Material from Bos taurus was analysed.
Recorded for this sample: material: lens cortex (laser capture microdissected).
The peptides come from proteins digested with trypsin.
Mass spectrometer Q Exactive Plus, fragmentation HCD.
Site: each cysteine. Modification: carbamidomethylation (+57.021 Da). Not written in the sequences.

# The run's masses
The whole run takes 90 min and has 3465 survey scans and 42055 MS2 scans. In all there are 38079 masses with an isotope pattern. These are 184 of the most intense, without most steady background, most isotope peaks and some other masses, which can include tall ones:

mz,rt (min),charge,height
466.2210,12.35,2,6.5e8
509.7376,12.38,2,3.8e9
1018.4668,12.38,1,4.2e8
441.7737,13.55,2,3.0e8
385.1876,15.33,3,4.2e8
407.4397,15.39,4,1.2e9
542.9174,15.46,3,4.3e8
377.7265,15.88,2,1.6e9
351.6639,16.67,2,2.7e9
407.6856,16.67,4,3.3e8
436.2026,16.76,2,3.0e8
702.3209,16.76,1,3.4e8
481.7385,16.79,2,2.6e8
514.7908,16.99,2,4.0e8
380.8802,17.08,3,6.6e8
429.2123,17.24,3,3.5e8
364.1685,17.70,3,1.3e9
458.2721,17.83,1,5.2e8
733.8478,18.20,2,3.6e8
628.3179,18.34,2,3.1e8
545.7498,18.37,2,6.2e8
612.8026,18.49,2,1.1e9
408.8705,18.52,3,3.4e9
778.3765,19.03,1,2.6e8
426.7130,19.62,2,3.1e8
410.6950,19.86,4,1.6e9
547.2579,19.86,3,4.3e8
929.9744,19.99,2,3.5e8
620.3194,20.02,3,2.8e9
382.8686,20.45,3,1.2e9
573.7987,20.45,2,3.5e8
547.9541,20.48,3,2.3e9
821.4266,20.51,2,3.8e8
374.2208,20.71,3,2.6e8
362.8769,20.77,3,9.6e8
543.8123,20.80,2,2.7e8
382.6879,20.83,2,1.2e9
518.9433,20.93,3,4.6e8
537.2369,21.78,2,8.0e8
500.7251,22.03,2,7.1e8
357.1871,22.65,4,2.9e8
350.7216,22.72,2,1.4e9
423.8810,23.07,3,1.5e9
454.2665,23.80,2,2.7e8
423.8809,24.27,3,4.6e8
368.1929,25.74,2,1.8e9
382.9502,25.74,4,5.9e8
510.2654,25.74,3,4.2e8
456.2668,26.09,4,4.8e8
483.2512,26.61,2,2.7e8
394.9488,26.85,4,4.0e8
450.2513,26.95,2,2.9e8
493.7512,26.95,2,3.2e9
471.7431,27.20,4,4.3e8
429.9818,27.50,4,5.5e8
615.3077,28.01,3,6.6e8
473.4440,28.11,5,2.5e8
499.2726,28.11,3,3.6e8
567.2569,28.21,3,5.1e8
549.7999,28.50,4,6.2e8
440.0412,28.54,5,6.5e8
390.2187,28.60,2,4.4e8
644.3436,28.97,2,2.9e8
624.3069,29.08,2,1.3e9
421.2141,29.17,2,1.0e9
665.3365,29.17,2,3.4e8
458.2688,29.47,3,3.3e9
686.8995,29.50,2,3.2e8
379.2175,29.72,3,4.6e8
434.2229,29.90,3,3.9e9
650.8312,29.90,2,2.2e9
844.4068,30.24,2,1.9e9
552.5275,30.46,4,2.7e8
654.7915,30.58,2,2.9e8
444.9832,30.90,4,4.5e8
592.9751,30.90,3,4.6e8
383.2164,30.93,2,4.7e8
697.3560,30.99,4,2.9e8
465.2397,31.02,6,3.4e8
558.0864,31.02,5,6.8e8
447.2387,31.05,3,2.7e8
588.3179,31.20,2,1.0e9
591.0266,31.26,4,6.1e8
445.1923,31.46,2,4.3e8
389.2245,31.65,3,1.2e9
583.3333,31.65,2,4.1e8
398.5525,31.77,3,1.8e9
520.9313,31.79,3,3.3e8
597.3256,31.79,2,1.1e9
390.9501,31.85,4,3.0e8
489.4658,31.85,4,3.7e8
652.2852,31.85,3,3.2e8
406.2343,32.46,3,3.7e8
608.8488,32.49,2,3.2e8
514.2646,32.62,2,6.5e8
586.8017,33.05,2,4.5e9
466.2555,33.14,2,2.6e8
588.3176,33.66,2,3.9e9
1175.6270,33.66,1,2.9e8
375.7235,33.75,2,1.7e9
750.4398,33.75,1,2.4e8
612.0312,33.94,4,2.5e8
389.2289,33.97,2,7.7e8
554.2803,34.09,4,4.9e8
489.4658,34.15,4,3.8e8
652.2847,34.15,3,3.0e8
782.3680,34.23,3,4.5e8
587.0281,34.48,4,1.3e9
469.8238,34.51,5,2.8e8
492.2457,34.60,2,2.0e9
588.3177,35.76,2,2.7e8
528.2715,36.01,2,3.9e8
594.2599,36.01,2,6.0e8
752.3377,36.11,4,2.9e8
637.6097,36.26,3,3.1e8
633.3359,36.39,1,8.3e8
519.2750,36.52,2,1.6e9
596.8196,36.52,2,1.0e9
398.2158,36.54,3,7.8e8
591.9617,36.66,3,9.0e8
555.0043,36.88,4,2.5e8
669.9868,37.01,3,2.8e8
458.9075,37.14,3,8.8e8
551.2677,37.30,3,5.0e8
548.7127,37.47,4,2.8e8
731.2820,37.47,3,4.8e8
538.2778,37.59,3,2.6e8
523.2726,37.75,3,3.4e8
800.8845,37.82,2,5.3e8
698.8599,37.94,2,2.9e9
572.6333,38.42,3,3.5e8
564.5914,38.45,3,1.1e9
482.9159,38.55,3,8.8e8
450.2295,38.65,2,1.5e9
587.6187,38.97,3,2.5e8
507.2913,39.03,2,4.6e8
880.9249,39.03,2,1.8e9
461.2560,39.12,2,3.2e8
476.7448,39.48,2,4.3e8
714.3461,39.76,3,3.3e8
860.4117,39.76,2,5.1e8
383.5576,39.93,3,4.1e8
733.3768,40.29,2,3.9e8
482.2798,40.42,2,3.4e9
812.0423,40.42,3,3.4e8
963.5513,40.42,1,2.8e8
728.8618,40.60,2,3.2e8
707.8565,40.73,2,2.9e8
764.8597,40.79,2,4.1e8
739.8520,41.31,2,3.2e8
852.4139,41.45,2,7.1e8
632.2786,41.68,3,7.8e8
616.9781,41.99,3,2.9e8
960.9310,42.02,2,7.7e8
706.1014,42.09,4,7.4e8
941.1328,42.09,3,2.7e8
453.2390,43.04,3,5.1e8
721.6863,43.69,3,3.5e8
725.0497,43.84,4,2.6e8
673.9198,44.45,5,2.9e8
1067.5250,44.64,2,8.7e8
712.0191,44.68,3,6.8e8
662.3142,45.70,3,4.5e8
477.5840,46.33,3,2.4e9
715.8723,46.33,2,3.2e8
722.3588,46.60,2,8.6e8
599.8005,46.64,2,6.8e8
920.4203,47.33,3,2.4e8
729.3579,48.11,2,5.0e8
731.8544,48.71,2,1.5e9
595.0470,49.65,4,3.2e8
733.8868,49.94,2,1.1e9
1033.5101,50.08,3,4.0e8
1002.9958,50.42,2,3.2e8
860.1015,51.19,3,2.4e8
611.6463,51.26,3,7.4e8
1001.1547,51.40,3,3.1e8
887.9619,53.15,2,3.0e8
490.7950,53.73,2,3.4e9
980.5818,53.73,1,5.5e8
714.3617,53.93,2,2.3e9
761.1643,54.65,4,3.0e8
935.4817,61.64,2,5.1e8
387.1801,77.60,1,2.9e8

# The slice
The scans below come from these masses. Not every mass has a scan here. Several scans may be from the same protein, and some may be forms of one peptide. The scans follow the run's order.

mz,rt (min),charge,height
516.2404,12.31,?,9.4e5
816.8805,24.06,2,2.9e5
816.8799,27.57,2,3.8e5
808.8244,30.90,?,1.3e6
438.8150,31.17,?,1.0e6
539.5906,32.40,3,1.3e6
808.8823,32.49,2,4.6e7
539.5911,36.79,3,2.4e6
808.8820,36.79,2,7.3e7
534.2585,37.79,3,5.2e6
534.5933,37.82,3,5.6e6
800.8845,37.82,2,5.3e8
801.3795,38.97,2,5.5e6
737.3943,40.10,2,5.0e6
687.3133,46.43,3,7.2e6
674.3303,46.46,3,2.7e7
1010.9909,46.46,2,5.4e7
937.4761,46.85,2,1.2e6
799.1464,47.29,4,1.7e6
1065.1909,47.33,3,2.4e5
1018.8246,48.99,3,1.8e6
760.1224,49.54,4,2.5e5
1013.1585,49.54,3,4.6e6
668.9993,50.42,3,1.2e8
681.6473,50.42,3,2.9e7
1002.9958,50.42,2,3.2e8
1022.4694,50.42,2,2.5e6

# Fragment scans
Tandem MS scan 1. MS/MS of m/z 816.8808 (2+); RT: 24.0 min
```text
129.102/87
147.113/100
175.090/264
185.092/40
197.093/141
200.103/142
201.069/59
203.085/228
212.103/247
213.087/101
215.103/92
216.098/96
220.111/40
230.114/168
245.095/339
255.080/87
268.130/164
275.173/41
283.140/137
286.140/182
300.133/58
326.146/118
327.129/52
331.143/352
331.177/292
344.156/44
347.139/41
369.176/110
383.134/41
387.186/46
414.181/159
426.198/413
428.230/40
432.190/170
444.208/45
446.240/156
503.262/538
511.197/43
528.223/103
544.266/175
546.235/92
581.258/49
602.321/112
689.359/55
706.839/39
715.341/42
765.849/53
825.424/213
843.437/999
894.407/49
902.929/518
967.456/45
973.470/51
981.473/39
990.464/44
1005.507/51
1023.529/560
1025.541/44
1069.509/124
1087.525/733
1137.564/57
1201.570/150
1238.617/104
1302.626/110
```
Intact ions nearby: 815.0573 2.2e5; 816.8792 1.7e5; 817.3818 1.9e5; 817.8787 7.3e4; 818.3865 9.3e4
First choice: MAQTNPM[Oxidation]PGSVGPW[Oxidation]K
Assignment confidence: leaning, 65%
Close rivals: MAQTNPM[Oxidation]PGSVGP[Oxidation]WK [doubtful, 10%]
Marked peaks for the leading candidate: y1-H2O = 129.10 | y1 = 147.11 | a2 = 175.09 | int AQ = 200.10 | b2 = 203.09 | int NP = 212.10 | int TN = 216.10 | int QT = 230.11 | int PM[Oxidation] = 245.10 | int PW[Oxidation] = 300.13 | int QTN-H2O = 326.15 | b3 = 331.14 | y2-H2O = 331.18 | int QTN = 344.16 | b4-H2O = 414.18 | y3-H2O = 428.23 | b4 = 432.19 | y3 = 446.24 | y4 = 503.26 | b5-H2O = 528.22 | y10++ = 544.27 | b5 = 546.24 | y6 = 689.36 | y13-H2O++ = 706.84 | y8-H2O = 825.42 | y8 = 843.44 | y9 = 990.46 | y10-CH4SO = 1023.53 | y10-H2O = 1069.51 | y10 = 1087.53 | y11-CH4SO = 1137.56 | y11 = 1201.57 | y12-CH4SO = 1238.62 | y12 = 1302.63

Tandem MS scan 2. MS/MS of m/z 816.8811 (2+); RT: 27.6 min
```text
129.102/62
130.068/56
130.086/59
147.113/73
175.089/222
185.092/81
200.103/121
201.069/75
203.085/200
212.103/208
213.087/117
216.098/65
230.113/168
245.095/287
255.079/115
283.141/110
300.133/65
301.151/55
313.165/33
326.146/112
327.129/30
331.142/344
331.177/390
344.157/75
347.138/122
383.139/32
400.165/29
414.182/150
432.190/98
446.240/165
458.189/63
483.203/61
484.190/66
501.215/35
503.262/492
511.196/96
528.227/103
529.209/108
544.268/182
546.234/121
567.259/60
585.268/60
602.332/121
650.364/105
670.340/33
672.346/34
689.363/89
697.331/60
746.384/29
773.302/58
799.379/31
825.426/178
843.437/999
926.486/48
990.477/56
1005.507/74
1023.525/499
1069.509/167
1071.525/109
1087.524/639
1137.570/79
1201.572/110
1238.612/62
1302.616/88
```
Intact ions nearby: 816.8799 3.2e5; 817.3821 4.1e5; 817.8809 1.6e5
First choice: MAQTNPM[Oxidation]PGSVGPW[Oxidation]K
Assignment confidence: tentative, 55%
Close rivals: MAQTNPM[Oxidation]PGSVGP[Oxidation]WK [doubtful, 15%]
Marked peaks for the leading candidate: y1-H2O = 129.10 | y1-NH3 = 130.09 | y1 = 147.11 | a2 = 175.09 | int AQ = 200.10 | b2 = 203.09 | int NP = 212.10 | int TN = 216.10 | int QT = 230.11 | int PM[Oxidation] = 245.10 | int AQT-H2O = 283.14 | int PW[Oxidation] = 300.13 | int AQT = 301.15 | int QTN-H2O = 326.15 | b3 = 331.14 | y2-H2O = 331.18 | int QTN = 344.16 | b4-H2O = 414.18 | b4 = 432.19 | y3 = 446.24 | y4 = 503.26 | b5-H2O = 528.23 | b5-NH3 = 529.21 | y10++ = 544.27 | b5 = 546.23 | int PM[Oxidation]PGSV = 585.27 | y5 = 602.33 | y6 = 689.36 | y7 = 746.38 | b7-NH3 = 773.30 | y8-H2O = 825.43 | y8 = 843.44 | y9 = 990.48 | y10-CH4SO = 1023.53 | y10-H2O = 1069.51 | y10 = 1087.52 | y11-CH4SO = 1137.57 | y11 = 1201.57 | y12-CH4SO = 1238.61 | y12 = 1302.62

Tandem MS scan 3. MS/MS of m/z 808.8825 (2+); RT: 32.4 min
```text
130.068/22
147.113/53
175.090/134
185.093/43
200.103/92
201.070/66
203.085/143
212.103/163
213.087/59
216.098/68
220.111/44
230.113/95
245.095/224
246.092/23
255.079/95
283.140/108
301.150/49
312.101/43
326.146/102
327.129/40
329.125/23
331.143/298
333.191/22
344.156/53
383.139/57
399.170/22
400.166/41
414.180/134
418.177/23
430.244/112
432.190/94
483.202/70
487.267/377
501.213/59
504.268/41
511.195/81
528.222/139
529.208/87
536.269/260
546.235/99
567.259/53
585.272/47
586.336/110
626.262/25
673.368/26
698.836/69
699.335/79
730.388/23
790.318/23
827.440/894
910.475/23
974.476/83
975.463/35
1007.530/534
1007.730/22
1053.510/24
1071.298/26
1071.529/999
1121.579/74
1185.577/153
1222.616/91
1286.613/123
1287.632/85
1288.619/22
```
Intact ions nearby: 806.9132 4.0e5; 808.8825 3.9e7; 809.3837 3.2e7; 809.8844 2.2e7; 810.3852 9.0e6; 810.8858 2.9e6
First choice: MAQTNPM[Oxidation]PGSVGPWK
Assignment confidence: confident, 99%
Close rivals: none close
Marked peaks: y1 = 147.11 | a2 = 175.09 | int AQ = 200.10 | b2 = 203.09 | int NP = 212.10 | int TN = 216.10 | int QT = 230.11 | int PM[Oxidation] = 245.10 | int AQT-H2O = 283.14 | int AQT = 301.15 | int QTN-H2O = 326.15 | b3 = 331.14 | y2 = 333.19 | int QTN = 344.16 | int PM[Oxidation]PG = 399.17 | b4-H2O = 414.18 | y3 = 430.24 | b4 = 432.19 | y4 = 487.27 | y10-CH4SO++ = 504.27 | b5-H2O = 528.22 | b5-NH3 = 529.21 | y10++ = 536.27 | b5 = 546.24 | int PM[Oxidation]PGSV = 585.27 | y5 = 586.34 | b6-NH3 = 626.26 | y6 = 673.37 | y13-H2O++ = 698.84 | y13-NH3++ = 699.34 | y7 = 730.39 | b7 = 790.32 | y8 = 827.44 | y9-CH4SO = 910.48 | y9 = 974.48 | y10-CH4SO = 1007.53 | y10-H2O = 1053.51 | y10 = 1071.53 | y11-CH4SO = 1121.58 | y11 = 1185.58 | y12-CH4SO = 1222.62 | y12 = 1286.61

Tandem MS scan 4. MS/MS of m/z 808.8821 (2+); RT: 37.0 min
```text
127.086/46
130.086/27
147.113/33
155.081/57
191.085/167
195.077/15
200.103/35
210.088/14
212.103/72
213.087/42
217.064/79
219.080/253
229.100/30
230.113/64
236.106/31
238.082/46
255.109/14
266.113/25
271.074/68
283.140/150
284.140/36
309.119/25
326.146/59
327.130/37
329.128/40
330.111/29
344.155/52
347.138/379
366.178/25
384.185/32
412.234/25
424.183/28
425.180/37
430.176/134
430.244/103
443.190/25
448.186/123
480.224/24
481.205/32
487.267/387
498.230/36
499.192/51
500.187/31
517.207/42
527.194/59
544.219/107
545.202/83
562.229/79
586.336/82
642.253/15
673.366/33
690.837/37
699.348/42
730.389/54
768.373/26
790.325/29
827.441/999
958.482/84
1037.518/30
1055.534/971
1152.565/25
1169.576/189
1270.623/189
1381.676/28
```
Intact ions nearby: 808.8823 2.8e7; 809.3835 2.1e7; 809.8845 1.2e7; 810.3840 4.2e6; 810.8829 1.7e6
Same precursor as scan 3, but 5 min later. A modification may sit on another residue here, which would move the fragments between the two sites. Shared peaks include scan 3's b7, y1, y3, y4, y5, y6, y7 and y8.
First choice: M[Oxidation]AQTNPMPGSVGPWK
Assignment confidence: confident, 99%
Close rivals: none close
Marked peaks: y1-NH3 = 130.09 | y1 = 147.11 | b2-CH4SO = 155.08 | a2 = 191.09 | int AQ = 200.10 | int NP = 212.10 | b2 = 219.08 | int PM = 229.10 | int QT = 230.11 | b3-CH4SO = 283.14 | int PW = 284.14 | int QTN-H2O = 326.15 | b3-H2O = 329.13 | b3-NH3 = 330.11 | int QTN = 344.16 | b3 = 347.14 | b4-CH4SO = 384.19 | y3-H2O = 412.23 | b4-H2O = 430.18 | y3 = 430.24 | b4 = 448.19 | y4 = 487.27 | b5-CH4SO = 498.23 | b5-H2O = 544.22 | b5-NH3 = 545.20 | b5 = 562.23 | y5 = 586.34 | b6-NH3 = 642.25 | y6 = 673.37 | y13-H2O++ = 690.84 | y7 = 730.39 | b7 = 790.33 | y8 = 827.44 | y9 = 958.48 | y10-H2O = 1037.52 | y10 = 1055.53 | y11 = 1169.58 | y12 = 1270.62

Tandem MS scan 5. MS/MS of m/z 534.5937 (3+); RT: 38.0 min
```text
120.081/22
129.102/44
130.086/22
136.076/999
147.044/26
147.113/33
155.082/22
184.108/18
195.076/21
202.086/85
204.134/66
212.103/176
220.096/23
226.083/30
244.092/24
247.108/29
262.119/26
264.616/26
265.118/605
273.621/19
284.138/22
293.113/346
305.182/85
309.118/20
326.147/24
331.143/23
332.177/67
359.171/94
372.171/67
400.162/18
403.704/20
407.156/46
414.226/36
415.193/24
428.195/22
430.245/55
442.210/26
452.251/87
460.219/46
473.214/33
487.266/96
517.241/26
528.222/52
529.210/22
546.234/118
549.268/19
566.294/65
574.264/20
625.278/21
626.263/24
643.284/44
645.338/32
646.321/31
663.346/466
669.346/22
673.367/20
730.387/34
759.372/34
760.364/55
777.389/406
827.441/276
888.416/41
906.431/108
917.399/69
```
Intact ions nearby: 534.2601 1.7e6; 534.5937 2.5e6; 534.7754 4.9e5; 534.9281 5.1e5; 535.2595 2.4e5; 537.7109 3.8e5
First choice: MAQTNPMPGSVGPWK selected as M+1
Assignment confidence: confident, 99%
Close rivals: none close
Marked peaks: y1-H2O = 129.10 | y1-NH3 = 130.09 | y1 = 147.11 | b3 = 331.14 | y8++ = 414.23 | y3 = 430.25 | y4 = 487.27 | b5-H2O = 528.22 | b5-NH3 = 529.21 | b5 = 546.23 | b6-H2O = 625.28 | b6-NH3 = 626.26 | b6 = 643.28 | y6 = 673.37 | y7 = 730.39 | y8 = 827.44

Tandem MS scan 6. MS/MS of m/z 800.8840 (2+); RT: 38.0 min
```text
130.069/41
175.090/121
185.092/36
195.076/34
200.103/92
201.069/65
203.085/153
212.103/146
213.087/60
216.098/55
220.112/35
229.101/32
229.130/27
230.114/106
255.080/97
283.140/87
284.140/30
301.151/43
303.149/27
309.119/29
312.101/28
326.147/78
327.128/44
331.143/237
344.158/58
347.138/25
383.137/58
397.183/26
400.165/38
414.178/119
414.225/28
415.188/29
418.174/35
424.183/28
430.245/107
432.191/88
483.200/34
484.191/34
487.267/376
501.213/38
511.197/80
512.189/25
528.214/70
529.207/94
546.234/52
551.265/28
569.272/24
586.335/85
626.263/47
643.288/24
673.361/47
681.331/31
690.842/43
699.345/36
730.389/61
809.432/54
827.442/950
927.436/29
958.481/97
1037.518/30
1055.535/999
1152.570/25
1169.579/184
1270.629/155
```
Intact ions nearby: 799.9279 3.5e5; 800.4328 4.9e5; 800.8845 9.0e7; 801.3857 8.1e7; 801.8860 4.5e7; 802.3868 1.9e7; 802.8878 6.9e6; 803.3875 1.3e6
Relative to scan 4, the neutral mass is about 16.00 Da lighter. The peaks in common include scan 4's y5, y6, y7, y8, y9, y10, y11 and y12. Shifted by that mass: that scan's b2 to 203.09, b3 to 331.14, b4 to 432.19, b5 to 546.23.
First choice: MAQTNPMPGSVGPWK
Assignment confidence: confident, 99%
Close rivals: none close
Marked peaks: a2 = 175.09 | int AQ = 200.10 | b2 = 203.09 | int NP = 212.10 | int TN = 216.10 | int PM = 229.10 | int QT = 230.11 | int AQT-H2O = 283.14 | int PW = 284.14 | int AQT = 301.15 | a3 = 303.15 | int QTN-H2O = 326.15 | b3 = 331.14 | int QTN = 344.16 | b4-H2O = 414.18 | y8++ = 414.23 | y3 = 430.25 | b4 = 432.19 | y4 = 487.27 | b5-NH3 = 529.21 | b5 = 546.23 | int PMPGSV = 569.27 | y5 = 586.34 | b6-NH3 = 626.26 | b6 = 643.29 | y6 = 673.36 | y13-H2O++ = 690.84 | y7 = 730.39 | y8-H2O = 809.43 | y8 = 827.44 | y9 = 958.48 | y10-H2O = 1037.52 | y10 = 1055.54 | y11 = 1169.58 | y12 = 1270.63

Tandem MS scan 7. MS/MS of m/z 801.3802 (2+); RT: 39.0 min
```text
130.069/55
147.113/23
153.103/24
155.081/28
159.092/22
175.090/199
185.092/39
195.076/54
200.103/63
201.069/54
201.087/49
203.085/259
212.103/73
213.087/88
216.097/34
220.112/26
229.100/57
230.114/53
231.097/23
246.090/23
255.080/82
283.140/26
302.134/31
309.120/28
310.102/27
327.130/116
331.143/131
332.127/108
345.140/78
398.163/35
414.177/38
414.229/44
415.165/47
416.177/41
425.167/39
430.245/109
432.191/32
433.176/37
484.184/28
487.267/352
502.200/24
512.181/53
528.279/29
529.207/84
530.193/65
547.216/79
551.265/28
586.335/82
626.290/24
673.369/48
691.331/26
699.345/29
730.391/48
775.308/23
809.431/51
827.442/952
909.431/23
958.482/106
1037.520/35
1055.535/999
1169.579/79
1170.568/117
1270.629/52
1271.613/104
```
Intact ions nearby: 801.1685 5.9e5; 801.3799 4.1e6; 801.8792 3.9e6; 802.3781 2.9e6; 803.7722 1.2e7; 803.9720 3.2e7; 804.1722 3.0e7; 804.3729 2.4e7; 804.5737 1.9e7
Compared with scan 6, the neutral mass is about 0.99 Da heavier. The peaks in common include that scan's y4, y5, y6, y7, y8, y8++, y9 and y10. Moved by the same mass: that scan's b5 to 547.22, y11 to 1170.57, y12 to 1271.61.
First choice: MAQTN[Deamidated]PMPGSVGPWK
Assignment confidence: tentative, 60%
Close rivals: MAQ[Deamidated]TNPMPGSVGPWK [doubtful, 30%]
Marked peaks for the leading candidate: y1 = 147.11 | int PG = 155.08 | imm(W) = 159.09 | a2 = 175.09 | int N[Deamidated]P-CO = 185.09 | int AQ = 200.10 | b2 = 203.09 | int QT-H2O = 212.10 | int N[Deamidated]P = 213.09 | int PM = 229.10 | int QT = 230.11 | int QTN[Deamidated]-H2O = 327.13 | b3 = 331.14 | int QTN[Deamidated] = 345.14 | b4-H2O = 414.18 | y8++ = 414.23 | b4-NH3 = 415.17 | int AQTN[Deamidated] = 416.18 | y3 = 430.25 | b4 = 432.19 | y4 = 487.27 | b5-H2O = 529.21 | b5-NH3 = 530.19 | b5 = 547.22 | y5 = 586.34 | y6 = 673.37 | y13-H2O++ = 691.33 | y7 = 730.39 | b7 = 775.31 | y8-H2O = 809.43 | y8 = 827.44 | y9 = 958.48 | y10-H2O = 1037.52 | y10 = 1055.54 | y11 = 1170.57 | y12 = 1271.61

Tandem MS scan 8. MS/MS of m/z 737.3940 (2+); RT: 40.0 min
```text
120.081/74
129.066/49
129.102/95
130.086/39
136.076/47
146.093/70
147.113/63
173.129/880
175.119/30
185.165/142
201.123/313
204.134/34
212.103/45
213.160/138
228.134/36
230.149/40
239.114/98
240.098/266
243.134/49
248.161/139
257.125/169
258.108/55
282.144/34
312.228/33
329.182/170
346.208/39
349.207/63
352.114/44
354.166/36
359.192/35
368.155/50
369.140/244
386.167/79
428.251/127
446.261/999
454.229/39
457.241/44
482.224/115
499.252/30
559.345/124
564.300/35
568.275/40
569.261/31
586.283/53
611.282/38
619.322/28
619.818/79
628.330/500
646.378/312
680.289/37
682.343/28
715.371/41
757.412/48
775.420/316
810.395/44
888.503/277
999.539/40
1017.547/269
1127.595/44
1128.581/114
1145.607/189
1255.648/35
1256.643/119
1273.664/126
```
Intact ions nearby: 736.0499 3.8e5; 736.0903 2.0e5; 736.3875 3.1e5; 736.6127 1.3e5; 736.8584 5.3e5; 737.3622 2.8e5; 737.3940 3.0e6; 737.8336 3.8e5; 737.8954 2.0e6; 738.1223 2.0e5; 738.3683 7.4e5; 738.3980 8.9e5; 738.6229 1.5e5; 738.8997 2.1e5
First choice: TVQQELESLPTTK
Assignment confidence: confident, 99%
Close rivals: none close
Marked peaks: y1-H2O = 129.10 | y1-NH3 = 130.09 | y1 = 147.11 | a2 = 173.13 | b2 = 201.12 | int VQ = 228.13 | y2-H2O = 230.15 | int QE-H2O = 240.10 | int EL = 243.13 | y2 = 248.16 | int QQ = 257.13 | int QE = 258.11 | b3 = 329.18 | y3 = 349.21 | int QQE-H2O = 368.16 | int QQE = 386.17 | y4-H2O = 428.25 | y4 = 446.26 | b4 = 457.24 | int QQEL = 499.25 | y5 = 559.35 | y10-H2O++ = 564.30 | b5-H2O = 568.28 | b5-NH3 = 569.26 | b5 = 586.28 | y11-H2O++ = 628.33 | y6 = 646.38 | b6-NH3 = 682.34 | y7-H2O = 757.41 | y7 = 775.42 | b7-H2O = 810.40 | y8 = 888.50 | y9-H2O = 999.54 | y9 = 1017.55 | y10-H2O = 1127.60 | y10-NH3 = 1128.58 | y10 = 1145.61 | y11-H2O = 1255.65 | y11-NH3 = 1256.64 | y11 = 1273.66

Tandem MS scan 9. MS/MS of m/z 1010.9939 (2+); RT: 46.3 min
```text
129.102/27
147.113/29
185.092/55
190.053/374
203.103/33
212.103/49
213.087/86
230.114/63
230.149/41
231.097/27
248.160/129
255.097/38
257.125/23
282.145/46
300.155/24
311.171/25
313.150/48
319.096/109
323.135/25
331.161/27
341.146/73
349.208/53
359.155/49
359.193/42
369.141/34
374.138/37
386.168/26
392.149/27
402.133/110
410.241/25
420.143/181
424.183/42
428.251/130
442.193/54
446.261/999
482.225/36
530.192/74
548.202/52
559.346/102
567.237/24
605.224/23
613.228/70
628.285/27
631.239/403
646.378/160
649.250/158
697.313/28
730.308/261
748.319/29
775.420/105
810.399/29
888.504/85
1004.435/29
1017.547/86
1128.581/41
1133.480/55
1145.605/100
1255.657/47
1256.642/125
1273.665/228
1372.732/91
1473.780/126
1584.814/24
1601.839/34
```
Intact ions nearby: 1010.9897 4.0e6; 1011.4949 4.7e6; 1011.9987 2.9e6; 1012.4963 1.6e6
Against scan 8, this peptide measures about 547.20 Da heavier. The peaks in common include scan 8's y4, y5, y6, y7, y8, y9, y10 and y11. Moved by the same mass: that scan's b2 to 748.32 (b6 here), b4 to 1004.44 (b8 here), b5 to 1133.48 (b9 here).
First choice: [Acetyl]-M[Oxidation]ETQTVQQELESLPTTK
Assignment confidence: confident, 99%
Close rivals: none close
Marked peaks: y1-H2O = 129.10 | y1 = 147.11 | int TT-H2O = 185.09 | b1 = 190.05 | int TT = 203.10 | int TQ-H2O = 212.10 | int ET-H2O = 213.09 | int TQ = 230.11 | y2-H2O = 230.15 | int ET = 231.10 | y2 = 248.16 | b2-CH4SO = 255.10 | int QQ = 257.13 | int PTT-H2O = 282.15 | int PTT = 300.16 | int TQT-H2O = 313.15 | b2 = 319.10 | int TQT = 331.16 | int ETQ-H2O = 341.15 | y3 = 349.21 | int ETQ = 359.16 | int QQE = 386.17 | a3 = 392.15 | b3-H2O = 402.13 | b3 = 420.14 | y4-H2O = 428.25 | y4 = 446.26 | b4-H2O = 530.19 | b4 = 548.20 | y5 = 559.35 | b5-H2O = 631.24 | y6 = 646.38 | b5 = 649.25 | b6-H2O = 730.31 | b6 = 748.32 | y7 = 775.42 | y8 = 888.50 | b8 = 1004.44 | y9 = 1017.55 | y10-NH3 = 1128.58 | b9 = 1133.48 | y10 = 1145.61 | y11-H2O = 1255.66 | y11-NH3 = 1256.64 | y11 = 1273.67 | y12 = 1372.73 | y13 = 1473.78 | y14-NH3 = 1584.81 | y14 = 1601.84

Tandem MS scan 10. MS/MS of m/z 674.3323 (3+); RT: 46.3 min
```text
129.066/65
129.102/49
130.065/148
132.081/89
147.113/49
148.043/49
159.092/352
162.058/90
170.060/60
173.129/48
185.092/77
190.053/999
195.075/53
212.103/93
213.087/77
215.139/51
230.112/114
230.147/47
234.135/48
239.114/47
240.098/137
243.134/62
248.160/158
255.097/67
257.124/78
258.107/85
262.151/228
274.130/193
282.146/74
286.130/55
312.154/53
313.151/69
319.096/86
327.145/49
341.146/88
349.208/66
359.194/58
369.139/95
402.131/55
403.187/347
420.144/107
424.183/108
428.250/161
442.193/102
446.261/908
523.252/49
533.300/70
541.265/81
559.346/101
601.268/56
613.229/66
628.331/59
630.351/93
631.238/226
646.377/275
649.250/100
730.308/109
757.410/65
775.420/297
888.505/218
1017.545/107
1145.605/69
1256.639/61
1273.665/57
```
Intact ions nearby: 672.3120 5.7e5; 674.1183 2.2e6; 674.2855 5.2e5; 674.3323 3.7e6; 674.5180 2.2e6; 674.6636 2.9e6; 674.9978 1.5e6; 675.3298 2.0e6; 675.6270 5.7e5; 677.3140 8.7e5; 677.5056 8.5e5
The same neutral mass as scan 9, at another charge and at about the same time. The peaks in common include scan 9's y4, y5, y6, y7, y8, y9, y10 and y11.
First choice: [Acetyl]-M[Oxidation]ETQTVQQELESLPTTK
Assignment confidence: confident, 99%
Close rivals: none close
Marked peaks: y1-H2O = 129.10 | y1 = 147.11 | a1 = 162.06 | b1 = 190.05 | int TQ-H2O = 212.10 | int EL-CO = 215.14 | int TQ = 230.11 | y2-H2O = 230.15 | int QE-H2O = 240.10 | int EL = 243.13 | y2 = 248.16 | b2-CH4SO = 255.10 | int QQ = 257.12 | int QE = 258.11 | b2 = 319.10 | y3 = 349.21 | b3-H2O = 402.13 | b3 = 420.14 | y4-H2O = 428.25 | y4 = 446.26 | y5 = 559.35 | y11-H2O++ = 628.33 | b5-H2O = 631.24 | y6 = 646.38 | b5 = 649.25 | b6-H2O = 730.31 | y7-H2O = 757.41 | y7 = 775.42 | y8 = 888.51 | y9 = 1017.55 | y10 = 1145.61 | y11-NH3 = 1256.64 | y11 = 1273.67

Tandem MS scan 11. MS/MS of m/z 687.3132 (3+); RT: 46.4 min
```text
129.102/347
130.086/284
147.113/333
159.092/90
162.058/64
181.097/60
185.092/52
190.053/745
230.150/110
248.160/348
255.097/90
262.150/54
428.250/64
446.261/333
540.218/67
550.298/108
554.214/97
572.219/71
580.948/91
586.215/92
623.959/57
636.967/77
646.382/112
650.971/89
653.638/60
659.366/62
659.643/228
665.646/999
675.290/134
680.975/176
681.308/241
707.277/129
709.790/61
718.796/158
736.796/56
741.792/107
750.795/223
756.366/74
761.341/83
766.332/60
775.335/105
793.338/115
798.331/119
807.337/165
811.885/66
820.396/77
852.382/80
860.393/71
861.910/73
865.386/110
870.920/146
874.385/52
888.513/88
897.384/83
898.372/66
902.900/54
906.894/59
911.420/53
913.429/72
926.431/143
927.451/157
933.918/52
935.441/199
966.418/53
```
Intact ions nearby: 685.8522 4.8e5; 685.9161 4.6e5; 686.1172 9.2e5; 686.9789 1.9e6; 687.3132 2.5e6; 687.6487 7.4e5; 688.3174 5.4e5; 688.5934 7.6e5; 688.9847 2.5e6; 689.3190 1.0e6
First choice: M[Oxidation]ETQT[Phospho]VQQELESLPTTK selected as M+1
Assignment confidence: tentative, 40%
Close rivals: M[Oxidation]ET[Phospho]QTVQQELESLPTTK selected as M+1 [doubtful, 20%]
Marked peaks for the leading candidate: y1-H2O = 129.10 | y1-NH3 = 130.09 | y1 = 147.11 | y2-H2O = 230.15 | y2 = 248.16 | y4-H2O = 428.25 | y4 = 446.26 | y6 = 646.38 | precursor-CH4SO+++ = 665.65 | precursor-H2O+++ = 680.98 | precursor-NH3+++ = 681.31

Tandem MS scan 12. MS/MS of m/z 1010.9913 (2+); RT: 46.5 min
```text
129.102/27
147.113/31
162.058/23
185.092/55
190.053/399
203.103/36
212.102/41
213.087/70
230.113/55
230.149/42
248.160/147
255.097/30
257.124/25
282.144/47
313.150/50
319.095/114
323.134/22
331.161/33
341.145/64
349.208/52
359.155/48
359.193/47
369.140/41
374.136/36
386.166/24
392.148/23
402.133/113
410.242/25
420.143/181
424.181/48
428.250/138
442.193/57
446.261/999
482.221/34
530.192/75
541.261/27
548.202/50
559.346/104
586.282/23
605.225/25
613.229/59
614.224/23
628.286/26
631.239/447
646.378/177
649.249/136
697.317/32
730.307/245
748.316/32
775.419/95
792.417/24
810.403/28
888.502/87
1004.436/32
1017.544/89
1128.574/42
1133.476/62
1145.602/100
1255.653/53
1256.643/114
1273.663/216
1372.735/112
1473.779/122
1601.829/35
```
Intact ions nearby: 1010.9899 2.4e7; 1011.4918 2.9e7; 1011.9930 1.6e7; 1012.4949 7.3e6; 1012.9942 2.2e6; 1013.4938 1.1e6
Same precursor as scan 9 and at about the same time. Shared peaks include scan 9's y7, y8, y9, y10, y11, y12, y13 and y14.
First choice: [Acetyl]-M[Oxidation]ETQTVQQELESLPTTK
Assignment confidence: confident, 99%
Close rivals: none close
Marked peaks: y1-H2O = 129.10 | y1 = 147.11 | a1 = 162.06 | int TT-H2O = 185.09 | b1 = 190.05 | int TT = 203.10 | int TQ-H2O = 212.10 | int TQ = 230.11 | y2-H2O = 230.15 | y2 = 248.16 | b2-CH4SO = 255.10 | int QQ = 257.12 | int TQT-H2O = 313.15 | b2 = 319.10 | int TQT = 331.16 | int ETQ-H2O = 341.15 | y3 = 349.21 | int ETQ = 359.16 | int QQE = 386.17 | a3 = 392.15 | b3-H2O = 402.13 | b3 = 420.14 | y4-H2O = 428.25 | y4 = 446.26 | b4-H2O = 530.19 | b4 = 548.20 | y5 = 559.35 | b5-H2O = 631.24 | y6 = 646.38 | b5 = 649.25 | b6-H2O = 730.31 | b6 = 748.32 | y7 = 775.42 | y14-H2O++ = 792.42 | y8 = 888.50 | b8 = 1004.44 | y9 = 1017.54 | y10-NH3 = 1128.57 | b9 = 1133.48 | y10 = 1145.60 | y11-H2O = 1255.65 | y11-NH3 = 1256.64 | y11 = 1273.66 | y12 = 1372.74 | y13 = 1473.78 | y14 = 1601.83

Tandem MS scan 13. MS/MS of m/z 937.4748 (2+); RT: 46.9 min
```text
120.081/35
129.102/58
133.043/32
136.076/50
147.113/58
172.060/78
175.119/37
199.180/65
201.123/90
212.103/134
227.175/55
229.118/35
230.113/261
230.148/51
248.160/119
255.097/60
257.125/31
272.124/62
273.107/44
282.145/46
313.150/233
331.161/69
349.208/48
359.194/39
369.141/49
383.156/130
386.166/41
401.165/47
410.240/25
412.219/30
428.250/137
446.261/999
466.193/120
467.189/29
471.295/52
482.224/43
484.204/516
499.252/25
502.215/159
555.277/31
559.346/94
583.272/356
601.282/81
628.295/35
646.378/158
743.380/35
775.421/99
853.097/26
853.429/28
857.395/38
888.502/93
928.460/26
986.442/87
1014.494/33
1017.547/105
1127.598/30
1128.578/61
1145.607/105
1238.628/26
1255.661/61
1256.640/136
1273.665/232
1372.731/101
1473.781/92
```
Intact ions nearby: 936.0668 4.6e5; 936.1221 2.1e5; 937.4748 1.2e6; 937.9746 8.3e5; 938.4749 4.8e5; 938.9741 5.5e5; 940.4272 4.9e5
Relative to scan 12, the neutral mass is about 147.03 Da lighter. Shared peaks include that scan's y6, y7, y8, y9, y10, y11, y12 and y13. Shifted by that mass: scan 12's b2 to 172.06 (b1 here), b3 to 273.11 (b2 here), b4 to 401.17 (b3 here), b5 to 502.22 (b4 here), b6 to 601.28 (b5 here).
First choice: [Acetyl]-ETQTVQQELESLPTTK
Assignment confidence: confident, 99%
Close rivals: none close
Marked peaks: y1-H2O = 129.10 | y1 = 147.11 | b1 = 172.06 | int TV = 201.12 | int TQ-H2O = 212.10 | int TQ = 230.11 | y2-H2O = 230.15 | y2 = 248.16 | b2-H2O = 255.10 | int QQ = 257.13 | b2 = 273.11 | int TQT-H2O = 313.15 | int TQT = 331.16 | y3 = 349.21 | b3-H2O = 383.16 | int QQE = 386.17 | b3 = 401.17 | y4-H2O = 428.25 | y4 = 446.26 | b4-H2O = 484.20 | int QQEL = 499.25 | b4 = 502.22 | y5 = 559.35 | b5-H2O = 583.27 | b5 = 601.28 | y6 = 646.38 | y7 = 775.42 | b7 = 857.40 | y8 = 888.50 | precursor-H2O++ = 928.46 | b8 = 986.44 | y9 = 1017.55 | y10-H2O = 1127.60 | y10-NH3 = 1128.58 | y10 = 1145.61 | y11-H2O = 1255.66 | y11-NH3 = 1256.64 | y11 = 1273.67 | y12 = 1372.73 | y13 = 1473.78

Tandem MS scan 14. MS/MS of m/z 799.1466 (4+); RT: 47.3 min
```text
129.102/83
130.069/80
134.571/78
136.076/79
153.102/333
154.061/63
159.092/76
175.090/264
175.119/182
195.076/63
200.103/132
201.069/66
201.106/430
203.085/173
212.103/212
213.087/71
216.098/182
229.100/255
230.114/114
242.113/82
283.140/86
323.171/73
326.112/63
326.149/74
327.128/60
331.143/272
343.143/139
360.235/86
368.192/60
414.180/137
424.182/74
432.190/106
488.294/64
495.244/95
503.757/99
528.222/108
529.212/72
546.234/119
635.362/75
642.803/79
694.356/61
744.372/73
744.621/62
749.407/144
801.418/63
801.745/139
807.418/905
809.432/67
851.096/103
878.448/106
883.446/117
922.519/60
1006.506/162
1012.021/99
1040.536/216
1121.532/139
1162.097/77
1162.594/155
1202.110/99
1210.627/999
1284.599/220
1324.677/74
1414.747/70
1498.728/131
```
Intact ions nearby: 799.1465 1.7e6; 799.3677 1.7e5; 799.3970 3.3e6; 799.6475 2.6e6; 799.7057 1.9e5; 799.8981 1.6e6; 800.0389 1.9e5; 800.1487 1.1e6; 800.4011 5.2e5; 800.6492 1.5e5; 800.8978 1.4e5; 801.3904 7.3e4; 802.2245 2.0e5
Compared with scan 6, the neutral mass is about 1592.80 Da heavier. Recurring here: scan 6's b2, b3, b4 and b5. Shifted by that mass, divided by the ion's charge: scan 6's y8++ to 1210.63 (y21++ here).
First choice: MAQTNPMPGSVGPWKITIYDQENFQGKR
Assignment confidence: confident, 99%
Close rivals: none close
Marked peaks: imm(Y) = 136.08 | imm(W) = 159.09 | a2 = 175.09 | y1 = 175.12 | int AQ = 200.10 | int PM-CO = 201.11 | b2 = 203.09 | int NP = 212.10 | int TN = 216.10 | int PM = 229.10 | int QT = 230.11 | int PGS = 242.11 | b3 = 331.14 | int NPM = 343.14 | y3 = 360.24 | b4-H2O = 414.18 | b4 = 432.19 | y4 = 488.29 | y8-NH3++ = 495.24 | y8++ = 503.76 | b5-H2O = 528.22 | b5-NH3 = 529.21 | b5 = 546.23 | y5 = 635.36 | y10++ = 642.80 | y6 = 749.41 | y21+++ = 807.42 | y22+++ = 851.10 | y7 = 878.45 | y23+++ = 883.45 | y8 = 1006.51 | y16++ = 1012.02 | y17++ = 1040.54 | y9 = 1121.53 | y20++ = 1162.10 | y20++ 13C = 1162.59 | y21-NH3++ = 1202.11 | y21++ = 1210.63 | y10 = 1284.60 | y23++ = 1324.68 | y12 = 1498.73

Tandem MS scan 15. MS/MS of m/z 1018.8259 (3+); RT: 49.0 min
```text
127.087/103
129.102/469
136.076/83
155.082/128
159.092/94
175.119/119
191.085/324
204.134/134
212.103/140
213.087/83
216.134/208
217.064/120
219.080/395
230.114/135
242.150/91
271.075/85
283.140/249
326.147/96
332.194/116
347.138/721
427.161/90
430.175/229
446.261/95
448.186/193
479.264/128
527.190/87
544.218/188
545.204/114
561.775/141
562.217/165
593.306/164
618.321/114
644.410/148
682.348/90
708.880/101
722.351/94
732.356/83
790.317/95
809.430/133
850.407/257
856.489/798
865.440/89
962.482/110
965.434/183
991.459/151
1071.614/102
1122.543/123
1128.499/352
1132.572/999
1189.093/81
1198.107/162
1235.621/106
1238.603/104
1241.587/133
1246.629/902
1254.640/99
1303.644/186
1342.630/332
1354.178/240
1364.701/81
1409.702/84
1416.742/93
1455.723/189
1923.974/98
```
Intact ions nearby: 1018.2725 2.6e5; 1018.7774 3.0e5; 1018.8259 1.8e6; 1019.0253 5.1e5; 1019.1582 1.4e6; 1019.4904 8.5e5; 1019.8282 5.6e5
First choice: M[Oxidation]AQTNPMPGSVGPWKITIYDQENFQGK selected as M+1
Assignment confidence: confident, 99%
Close rivals: none close
Marked peaks: y1-H2O = 129.10 | imm(Y) = 136.08 | b2-CH4SO = 155.08 | imm(W) = 159.09 | a2 = 191.09 | y2 = 204.13 | int NP = 212.10 | b2 = 219.08 | int QT = 230.11 | b3-CH4SO = 283.14 | y3 = 332.19 | b3 = 347.14 | b4-H2O = 430.18 | b4 = 448.19 | y4 = 479.26 | b5-H2O = 544.22 | b5-NH3 = 545.20 | y5 = 593.31 | y6 = 722.35 | b7 = 790.32 | y7 = 850.41 | y16++ = 962.48 | y8 = 965.43 | y9 = 1128.50 | y20++ = 1132.57 | y21-H2O++ = 1189.09 | y21++ = 1198.11 | y10 = 1241.59 | y22++ = 1246.63 | y23++ = 1303.64 | y11 = 1342.63 | y24++ = 1354.18 | y25-NH3++ = 1409.70 | y12 = 1455.72 | y16 = 1923.97

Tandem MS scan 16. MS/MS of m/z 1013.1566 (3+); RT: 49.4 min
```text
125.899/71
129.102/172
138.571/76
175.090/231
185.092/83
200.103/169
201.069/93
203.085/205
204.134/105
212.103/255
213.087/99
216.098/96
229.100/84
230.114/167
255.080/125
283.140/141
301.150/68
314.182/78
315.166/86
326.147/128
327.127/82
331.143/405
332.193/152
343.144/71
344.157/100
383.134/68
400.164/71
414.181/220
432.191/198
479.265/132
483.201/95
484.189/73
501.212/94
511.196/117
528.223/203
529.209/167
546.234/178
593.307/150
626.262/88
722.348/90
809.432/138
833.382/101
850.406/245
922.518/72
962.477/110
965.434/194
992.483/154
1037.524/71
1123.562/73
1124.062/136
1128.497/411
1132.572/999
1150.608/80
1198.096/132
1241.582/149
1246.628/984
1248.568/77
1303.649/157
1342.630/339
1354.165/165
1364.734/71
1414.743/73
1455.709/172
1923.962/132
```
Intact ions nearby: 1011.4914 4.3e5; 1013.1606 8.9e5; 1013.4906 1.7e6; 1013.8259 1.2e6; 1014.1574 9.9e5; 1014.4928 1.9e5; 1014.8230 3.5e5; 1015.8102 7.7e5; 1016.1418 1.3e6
Compared with scan 14, this peptide measures about 156.11 Da lighter. Recurring here: scan 14's b2, b3, b4 and b5. Moved by the same mass: that scan's y4 to 332.19 (y3 here), y5 to 479.27 (y4 here), y6 to 593.31 (y5 here), y7 to 722.35 (y6 here), y8 to 850.41 (y7 here).
First choice: MAQTNPMPGSVGPWKITIYDQENFQGK
Assignment confidence: confident, 99%
Close rivals: none close
Marked peaks: y1-H2O = 129.10 | a2 = 175.09 | int AQ = 200.10 | b2 = 203.09 | y2 = 204.13 | int NP = 212.10 | int TN = 216.10 | int PM = 229.10 | int QT = 230.11 | int AQT-H2O = 283.14 | int AQT = 301.15 | y3-H2O = 314.18 | y3-NH3 = 315.17 | int QTN-H2O = 326.15 | b3 = 331.14 | y3 = 332.19 | int NPM = 343.14 | int QTN = 344.16 | b4-H2O = 414.18 | b4 = 432.19 | y4 = 479.27 | b5-H2O = 528.22 | b5-NH3 = 529.21 | b5 = 546.23 | y5 = 593.31 | b6-NH3 = 626.26 | y6 = 722.35 | y7-NH3 = 833.38 | y7 = 850.41 | y16++ = 962.48 | y8 = 965.43 | y20-H2O++ = 1123.56 | y20-NH3++ = 1124.06 | y9 = 1128.50 | y20++ = 1132.57 | y21++ = 1198.10 | y10 = 1241.58 | y22++ = 1246.63 | y23++ = 1303.65 | y11 = 1342.63 | y24++ = 1354.17 | y12 = 1455.71 | y16 = 1923.96

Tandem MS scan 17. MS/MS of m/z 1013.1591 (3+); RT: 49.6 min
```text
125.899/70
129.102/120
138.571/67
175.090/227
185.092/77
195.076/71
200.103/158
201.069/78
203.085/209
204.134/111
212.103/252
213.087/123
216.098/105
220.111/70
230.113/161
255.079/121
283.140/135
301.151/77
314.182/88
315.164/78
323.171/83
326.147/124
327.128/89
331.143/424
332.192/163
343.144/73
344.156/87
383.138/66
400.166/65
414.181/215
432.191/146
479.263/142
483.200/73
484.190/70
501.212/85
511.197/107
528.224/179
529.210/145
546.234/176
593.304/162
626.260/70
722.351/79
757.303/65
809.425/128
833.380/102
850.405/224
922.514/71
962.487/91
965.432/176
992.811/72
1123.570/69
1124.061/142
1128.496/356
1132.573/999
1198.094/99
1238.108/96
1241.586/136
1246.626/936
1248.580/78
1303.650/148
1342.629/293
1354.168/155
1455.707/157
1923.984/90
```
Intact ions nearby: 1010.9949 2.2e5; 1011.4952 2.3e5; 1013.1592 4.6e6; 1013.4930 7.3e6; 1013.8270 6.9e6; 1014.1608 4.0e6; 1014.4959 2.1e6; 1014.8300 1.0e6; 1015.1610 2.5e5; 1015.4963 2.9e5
The same precursor as scan 16 and at about the same time. The peaks in common include scan 16's y11, y12, y16++, y20++, y21++, y22++, y23++ and y24++.
First choice: MAQTNPMPGSVGPWKITIYDQENFQGK
Assignment confidence: confident, 99%
Close rivals: none close
Marked peaks: y1-H2O = 129.10 | a2 = 175.09 | int AQ = 200.10 | b2 = 203.09 | y2 = 204.13 | int NP = 212.10 | int TN = 216.10 | int QT = 230.11 | int AQT-H2O = 283.14 | int AQT = 301.15 | y3-H2O = 314.18 | y3-NH3 = 315.16 | int QTN-H2O = 326.15 | b3 = 331.14 | y3 = 332.19 | int NPM = 343.14 | int QTN = 344.16 | b4-H2O = 414.18 | b4 = 432.19 | y4 = 479.26 | b5-H2O = 528.22 | b5-NH3 = 529.21 | b5 = 546.23 | y5 = 593.30 | b6-NH3 = 626.26 | y6 = 722.35 | b7-NH3 = 757.30 | y7-NH3 = 833.38 | y7 = 850.41 | y16++ = 962.49 | y8 = 965.43 | y20-H2O++ = 1123.57 | y20-NH3++ = 1124.06 | y9 = 1128.50 | y20++ = 1132.57 | y21++ = 1198.09 | y22-NH3++ = 1238.11 | y10 = 1241.59 | y22++ = 1246.63 | y23++ = 1303.65 | y11 = 1342.63 | y24++ = 1354.17 | y12 = 1455.71

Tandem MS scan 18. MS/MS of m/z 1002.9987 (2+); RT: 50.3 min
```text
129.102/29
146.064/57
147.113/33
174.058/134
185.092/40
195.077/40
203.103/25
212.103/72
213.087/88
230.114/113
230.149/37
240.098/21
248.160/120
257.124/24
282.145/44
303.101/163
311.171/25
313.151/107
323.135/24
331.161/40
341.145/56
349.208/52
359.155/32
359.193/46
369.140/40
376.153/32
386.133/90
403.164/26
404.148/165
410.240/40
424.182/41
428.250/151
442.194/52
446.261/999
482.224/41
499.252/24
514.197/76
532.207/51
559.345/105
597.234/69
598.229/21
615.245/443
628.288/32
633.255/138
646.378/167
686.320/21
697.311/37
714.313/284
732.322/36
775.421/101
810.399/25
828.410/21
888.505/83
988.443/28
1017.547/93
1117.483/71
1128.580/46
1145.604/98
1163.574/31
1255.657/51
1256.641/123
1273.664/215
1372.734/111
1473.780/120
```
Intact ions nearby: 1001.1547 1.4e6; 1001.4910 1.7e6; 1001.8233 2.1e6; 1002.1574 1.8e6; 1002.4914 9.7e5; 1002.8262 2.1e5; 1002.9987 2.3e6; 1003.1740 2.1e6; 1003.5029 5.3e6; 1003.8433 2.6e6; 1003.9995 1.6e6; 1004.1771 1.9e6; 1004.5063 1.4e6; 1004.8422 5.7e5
Relative to scan 12, the neutral mass is about 15.99 Da lighter. Shared peaks include that scan's y6, y7, y8, y9, y10, y11, y12 and y13. Shifted by that mass: scan 12's b3 to 404.15, b4 to 532.21, b5 to 633.26, b6 to 732.32, b8 to 988.44.
First choice: [Acetyl]-METQTVQQELESLPTTK
Assignment confidence: confident, 99%
Close rivals: none close
Marked peaks: y1-H2O = 129.10 | a1 = 146.06 | y1 = 147.11 | b1 = 174.06 | int TT-H2O = 185.09 | int TT = 203.10 | int TQ-H2O = 212.10 | int TQ = 230.11 | y2-H2O = 230.15 | y2 = 248.16 | int QQ = 257.12 | b2 = 303.10 | int TQT-H2O = 313.15 | int TQT = 331.16 | int ETQ-H2O = 341.15 | y3 = 349.21 | int ETQ = 359.16 | a3 = 376.15 | b3 = 404.15 | y4-H2O = 428.25 | y4 = 446.26 | int QQEL = 499.25 | b4-H2O = 514.20 | b4 = 532.21 | y5 = 559.35 | b5-H2O = 615.25 | b5 = 633.26 | y6 = 646.38 | b6-H2O = 714.31 | b6 = 732.32 | y7 = 775.42 | y8 = 888.51 | b8 = 988.44 | y9 = 1017.55 | b9 = 1117.48 | y10-NH3 = 1128.58 | y10 = 1145.60 | y11-H2O = 1255.66 | y11-NH3 = 1256.64 | y11 = 1273.66 | y12 = 1372.73 | y13 = 1473.78

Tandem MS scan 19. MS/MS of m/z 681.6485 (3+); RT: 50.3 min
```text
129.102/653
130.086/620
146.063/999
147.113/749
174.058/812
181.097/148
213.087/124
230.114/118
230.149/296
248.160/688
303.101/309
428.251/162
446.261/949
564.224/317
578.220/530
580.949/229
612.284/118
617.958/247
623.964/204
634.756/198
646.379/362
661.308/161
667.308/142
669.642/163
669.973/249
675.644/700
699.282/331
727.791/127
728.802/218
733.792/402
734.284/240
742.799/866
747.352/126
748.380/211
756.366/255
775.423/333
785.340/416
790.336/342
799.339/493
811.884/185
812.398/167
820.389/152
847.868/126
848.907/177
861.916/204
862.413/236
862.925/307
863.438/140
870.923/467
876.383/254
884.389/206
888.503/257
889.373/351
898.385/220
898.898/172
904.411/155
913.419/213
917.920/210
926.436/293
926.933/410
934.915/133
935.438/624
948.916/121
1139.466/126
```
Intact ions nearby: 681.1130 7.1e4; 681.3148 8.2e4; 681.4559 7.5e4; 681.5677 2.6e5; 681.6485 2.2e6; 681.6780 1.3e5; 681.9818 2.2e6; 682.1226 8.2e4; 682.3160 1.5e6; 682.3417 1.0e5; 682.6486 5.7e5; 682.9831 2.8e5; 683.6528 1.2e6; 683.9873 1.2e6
Compared with scan 18, this peptide measures about 37.94 Da heavier. Shared peaks include that scan's y1, y2, y4, y6, y7 and y8.
First choice: METQT[Phospho]VQQELESLPTTK
Assignment confidence: leaning, 65%
Close rivals: MET[Phospho]QTVQQELESLPTTK [doubtful, 25%]
Marked peaks for the leading candidate: y1-H2O = 129.10 | y1-NH3 = 130.09 | y1 = 147.11 | y2-H2O = 230.15 | y2 = 248.16 | y4-H2O = 428.25 | y4 = 446.26 | y6 = 646.38 | precursor-H2O+++ = 675.64 | y7 = 775.42 | y8 = 888.50

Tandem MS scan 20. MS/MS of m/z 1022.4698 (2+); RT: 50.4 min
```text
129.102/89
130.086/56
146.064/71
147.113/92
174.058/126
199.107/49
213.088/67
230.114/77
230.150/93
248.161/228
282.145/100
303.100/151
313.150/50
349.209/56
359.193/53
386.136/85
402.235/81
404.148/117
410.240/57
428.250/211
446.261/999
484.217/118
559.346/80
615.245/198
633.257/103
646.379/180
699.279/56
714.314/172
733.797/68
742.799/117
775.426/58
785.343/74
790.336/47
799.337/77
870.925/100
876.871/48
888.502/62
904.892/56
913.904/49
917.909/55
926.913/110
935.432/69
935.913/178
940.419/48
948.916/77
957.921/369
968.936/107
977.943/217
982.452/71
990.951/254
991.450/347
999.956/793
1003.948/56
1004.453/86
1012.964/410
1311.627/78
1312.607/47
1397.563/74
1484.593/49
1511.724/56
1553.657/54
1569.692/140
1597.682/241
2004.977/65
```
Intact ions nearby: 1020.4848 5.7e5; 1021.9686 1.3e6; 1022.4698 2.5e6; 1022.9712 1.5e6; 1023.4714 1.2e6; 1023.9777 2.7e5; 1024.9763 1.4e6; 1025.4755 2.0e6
First choice: METQT[Phospho]VQQELESLPTTK selected as M+1
Assignment confidence: fairly confident, 85%
Close rivals: MET[Phospho]QTVQQELESLPTTK selected as M+1 [doubtful, 5%]
Marked peaks for the leading candidate: y1-H2O = 129.10 | y1-NH3 = 130.09 | y1 = 147.11 | y2-H2O = 230.15 | y2 = 248.16 | y3 = 349.21 | y4-H2O = 428.25 | y4 = 446.26 | y5 = 559.35 | y6 = 646.38 | y7 = 775.43 | y8 = 888.50 | precursor-H2O++ = 1012.96 | b11 = 1397.56 | b12 = 1484.59 | a13 = 1569.69 | b13 = 1597.68

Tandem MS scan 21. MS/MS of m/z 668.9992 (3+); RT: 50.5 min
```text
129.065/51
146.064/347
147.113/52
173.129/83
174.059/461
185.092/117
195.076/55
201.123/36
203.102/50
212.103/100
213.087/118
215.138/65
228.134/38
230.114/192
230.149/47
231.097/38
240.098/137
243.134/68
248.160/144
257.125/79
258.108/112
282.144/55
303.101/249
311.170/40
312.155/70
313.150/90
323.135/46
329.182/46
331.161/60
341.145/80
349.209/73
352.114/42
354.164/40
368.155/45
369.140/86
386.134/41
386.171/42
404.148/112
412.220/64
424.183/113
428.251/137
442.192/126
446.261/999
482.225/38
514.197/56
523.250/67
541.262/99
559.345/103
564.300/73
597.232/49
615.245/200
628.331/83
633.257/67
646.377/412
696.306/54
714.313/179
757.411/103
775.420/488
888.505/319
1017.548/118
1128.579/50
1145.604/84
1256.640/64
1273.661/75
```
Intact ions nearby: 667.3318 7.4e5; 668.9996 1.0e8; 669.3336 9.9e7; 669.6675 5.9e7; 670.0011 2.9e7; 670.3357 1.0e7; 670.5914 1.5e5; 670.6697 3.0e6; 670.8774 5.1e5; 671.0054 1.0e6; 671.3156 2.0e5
The same neutral mass as scan 18, at another charge and at about the same time. Shared peaks include that scan's y4, y5, y6, y7, y8, y9, y10 and y11.
First choice: [Acetyl]-METQTVQQELESLPTTK
Assignment confidence: confident, 99%
Close rivals: none close
Marked peaks: a1 = 146.06 | y1 = 147.11 | int TV-CO = 173.13 | b1 = 174.06 | int TT-H2O = 185.09 | int TV = 201.12 | int TT = 203.10 | int TQ-H2O = 212.10 | int ET-H2O = 213.09 | int EL-CO = 215.14 | int VQ = 228.13 | int TQ = 230.11 | y2-H2O = 230.15 | int ET = 231.10 | int QE-H2O = 240.10 | int EL = 243.13 | y2 = 248.16 | int QQ = 257.13 | int QE = 258.11 | b2 = 303.10 | int QTV-H2O = 311.17 | int TQT-H2O = 313.15 | int QTV = 329.18 | int TQT = 331.16 | y3 = 349.21 | b3-H2O = 386.13 | b3 = 404.15 | y4-H2O = 428.25 | y4 = 446.26 | b4-H2O = 514.20 | y5 = 559.35 | y10-H2O++ = 564.30 | b5-H2O = 615.25 | y11-H2O++ = 628.33 | b5 = 633.26 | y6 = 646.38 | b6-H2O = 714.31 | y7-H2O = 757.41 | y7 = 775.42 | y8 = 888.51 | y9 = 1017.55 | y10-NH3 = 1128.58 | y10 = 1145.60 | y11-NH3 = 1256.64 | y11 = 1273.66

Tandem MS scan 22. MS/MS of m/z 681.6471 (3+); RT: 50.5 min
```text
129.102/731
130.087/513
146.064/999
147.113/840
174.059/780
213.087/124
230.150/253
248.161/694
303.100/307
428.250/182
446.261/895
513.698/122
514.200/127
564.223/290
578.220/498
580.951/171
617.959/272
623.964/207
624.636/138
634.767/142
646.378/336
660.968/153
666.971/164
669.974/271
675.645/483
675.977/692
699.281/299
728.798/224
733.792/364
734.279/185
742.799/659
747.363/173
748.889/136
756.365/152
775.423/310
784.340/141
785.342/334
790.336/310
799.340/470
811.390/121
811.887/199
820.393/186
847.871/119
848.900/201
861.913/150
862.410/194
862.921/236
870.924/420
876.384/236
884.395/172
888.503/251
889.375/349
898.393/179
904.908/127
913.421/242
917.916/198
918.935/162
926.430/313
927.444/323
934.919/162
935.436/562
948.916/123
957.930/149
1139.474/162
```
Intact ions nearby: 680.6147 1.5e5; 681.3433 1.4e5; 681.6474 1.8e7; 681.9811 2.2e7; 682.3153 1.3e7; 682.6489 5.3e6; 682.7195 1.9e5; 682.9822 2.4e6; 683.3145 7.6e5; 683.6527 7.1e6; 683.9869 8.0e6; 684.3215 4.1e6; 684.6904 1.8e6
Compared with scan 18, the neutral mass is about 37.94 Da heavier. The peaks in common include that scan's y1, y2, y4, y6, y7 and y8.
First choice: METQT[Phospho]VQQELESLPTTK
Assignment confidence: leaning, 65%
Close rivals: MET[Phospho]QTVQQELESLPTTK [doubtful, 25%]
Marked peaks for the leading candidate: y1-H2O = 129.10 | y1-NH3 = 130.09 | y1 = 147.11 | y2-H2O = 230.15 | y2 = 248.16 | y4-H2O = 428.25 | y4 = 446.26 | y6 = 646.38 | precursor-H2O+++ = 675.65 | precursor-NH3+++ = 675.98 | y7 = 775.42 | y8 = 888.50

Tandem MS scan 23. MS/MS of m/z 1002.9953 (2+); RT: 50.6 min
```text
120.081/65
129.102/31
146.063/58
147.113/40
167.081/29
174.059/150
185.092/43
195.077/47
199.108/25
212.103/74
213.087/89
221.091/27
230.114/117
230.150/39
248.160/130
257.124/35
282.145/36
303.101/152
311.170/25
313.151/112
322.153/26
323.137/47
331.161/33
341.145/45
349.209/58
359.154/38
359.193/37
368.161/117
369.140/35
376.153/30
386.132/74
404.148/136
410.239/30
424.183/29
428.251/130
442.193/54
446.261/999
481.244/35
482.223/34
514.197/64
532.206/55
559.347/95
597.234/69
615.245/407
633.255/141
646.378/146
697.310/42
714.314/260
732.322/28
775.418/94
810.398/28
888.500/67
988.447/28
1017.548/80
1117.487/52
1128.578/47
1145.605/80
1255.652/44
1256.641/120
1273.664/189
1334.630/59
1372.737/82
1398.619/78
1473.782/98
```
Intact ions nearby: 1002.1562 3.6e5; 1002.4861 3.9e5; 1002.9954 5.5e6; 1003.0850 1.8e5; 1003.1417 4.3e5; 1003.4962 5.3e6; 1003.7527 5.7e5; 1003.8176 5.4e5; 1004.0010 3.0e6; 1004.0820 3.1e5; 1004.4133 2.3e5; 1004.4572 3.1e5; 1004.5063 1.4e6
Same neutral mass as scan 21, at another charge and at about the same time. Shared peaks include that scan's y4, y5, y6, y7, y8, y9, y10 and y11.
First choice: [Acetyl]-METQTVQQELESLPTTK
Assignment confidence: confident, 99%
Close rivals: none close
Marked peaks: y1-H2O = 129.10 | a1 = 146.06 | y1 = 147.11 | b1 = 174.06 | int PT = 199.11 | int TQ-H2O = 212.10 | int TQ = 230.11 | y2-H2O = 230.15 | y2 = 248.16 | int QQ = 257.12 | b2 = 303.10 | int TQT-H2O = 313.15 | int TQT = 331.16 | int ETQ-H2O = 341.15 | y3 = 349.21 | int ETQ = 359.15 | a3 = 376.15 | b3 = 404.15 | y4-H2O = 428.25 | y4 = 446.26 | b4-H2O = 514.20 | b4 = 532.21 | y5 = 559.35 | b5-H2O = 615.25 | b5 = 633.26 | y6 = 646.38 | b6-H2O = 714.31 | b6 = 732.32 | y7 = 775.42 | y8 = 888.50 | b8 = 988.45 | y9 = 1017.55 | b9 = 1117.49 | y10-NH3 = 1128.58 | y10 = 1145.61 | y11-H2O = 1255.65 | y11-NH3 = 1256.64 | y11 = 1273.66 | y12 = 1372.74 | y13 = 1473.78

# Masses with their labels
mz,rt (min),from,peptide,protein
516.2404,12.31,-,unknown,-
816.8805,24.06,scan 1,MAQTNPM[Oxidation]PGSVGPW[Oxidation]K (uncertain),"CRYBA1, if the peptide is right"
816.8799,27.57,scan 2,MAQTNPM[Oxidation]PGSVGPW[Oxidation]K (uncertain),"CRYBA1, if the peptide is right"
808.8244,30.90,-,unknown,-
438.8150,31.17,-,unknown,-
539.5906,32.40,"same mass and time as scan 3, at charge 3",MAQTNPM[Oxidation]PGSVGPWK,CRYBA1
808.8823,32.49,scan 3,MAQTNPM[Oxidation]PGSVGPWK,CRYBA1
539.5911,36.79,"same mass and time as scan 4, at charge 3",M[Oxidation]AQTNPMPGSVGPWK,CRYBA1
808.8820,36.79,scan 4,M[Oxidation]AQTNPMPGSVGPWK,CRYBA1
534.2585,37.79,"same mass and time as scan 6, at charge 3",MAQTNPMPGSVGPWK,CRYBA1
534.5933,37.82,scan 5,MAQTNPMPGSVGPWK selected as M+1,CRYBA1
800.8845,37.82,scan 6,MAQTNPMPGSVGPWK,CRYBA1
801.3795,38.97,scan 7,MAQTN[Deamidated]PMPGSVGPWK (site uncertain),CRYBA1
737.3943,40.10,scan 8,TVQQELESLPTTK,CRYBA1
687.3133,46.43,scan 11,M[Oxidation]ETQT[Phospho]VQQELESLPTTK selected as M+1 (only a guess),"CRYBA1, if the peptide is right"
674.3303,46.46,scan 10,[Acetyl]-M[Oxidation]ETQTVQQELESLPTTK,CRYBA1
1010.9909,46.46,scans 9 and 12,[Acetyl]-M[Oxidation]ETQTVQQELESLPTTK,CRYBA1
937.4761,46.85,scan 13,[Acetyl]-ETQTVQQELESLPTTK,CRYBA1
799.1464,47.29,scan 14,MAQTNPMPGSVGPWKITIYDQENFQGKR,CRYBA1
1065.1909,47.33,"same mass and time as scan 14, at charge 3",MAQTNPMPGSVGPWKITIYDQENFQGKR,CRYBA1
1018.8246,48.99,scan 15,M[Oxidation]AQTNPMPGSVGPWKITIYDQENFQGK selected as M+1,CRYBA1
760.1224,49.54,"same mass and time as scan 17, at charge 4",MAQTNPMPGSVGPWKITIYDQENFQGK,CRYBA1
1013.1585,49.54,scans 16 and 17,MAQTNPMPGSVGPWKITIYDQENFQGK,CRYBA1
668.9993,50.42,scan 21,[Acetyl]-METQTVQQELESLPTTK,CRYBA1
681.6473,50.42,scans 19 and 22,METQT[Phospho]VQQELESLPTTK (site uncertain),CRYBA1
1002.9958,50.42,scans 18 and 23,[Acetyl]-METQTVQQELESLPTTK,CRYBA1
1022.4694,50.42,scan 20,METQT[Phospho]VQQELESLPTTK selected as M+1 (site uncertain),CRYBA1

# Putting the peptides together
- Scans 3, 4, 5, 6, 7, 8, 9, 10, 12, 13, 14, 15, 16, 17, 18, 19, 20, 21, 22 and 23: 6 peptides of Beta-crystallin A3 (CRYBA1, P11843). These scans cover residues 1-45 of its 215 residues. Scans 1, 2 and 11 may belong here too.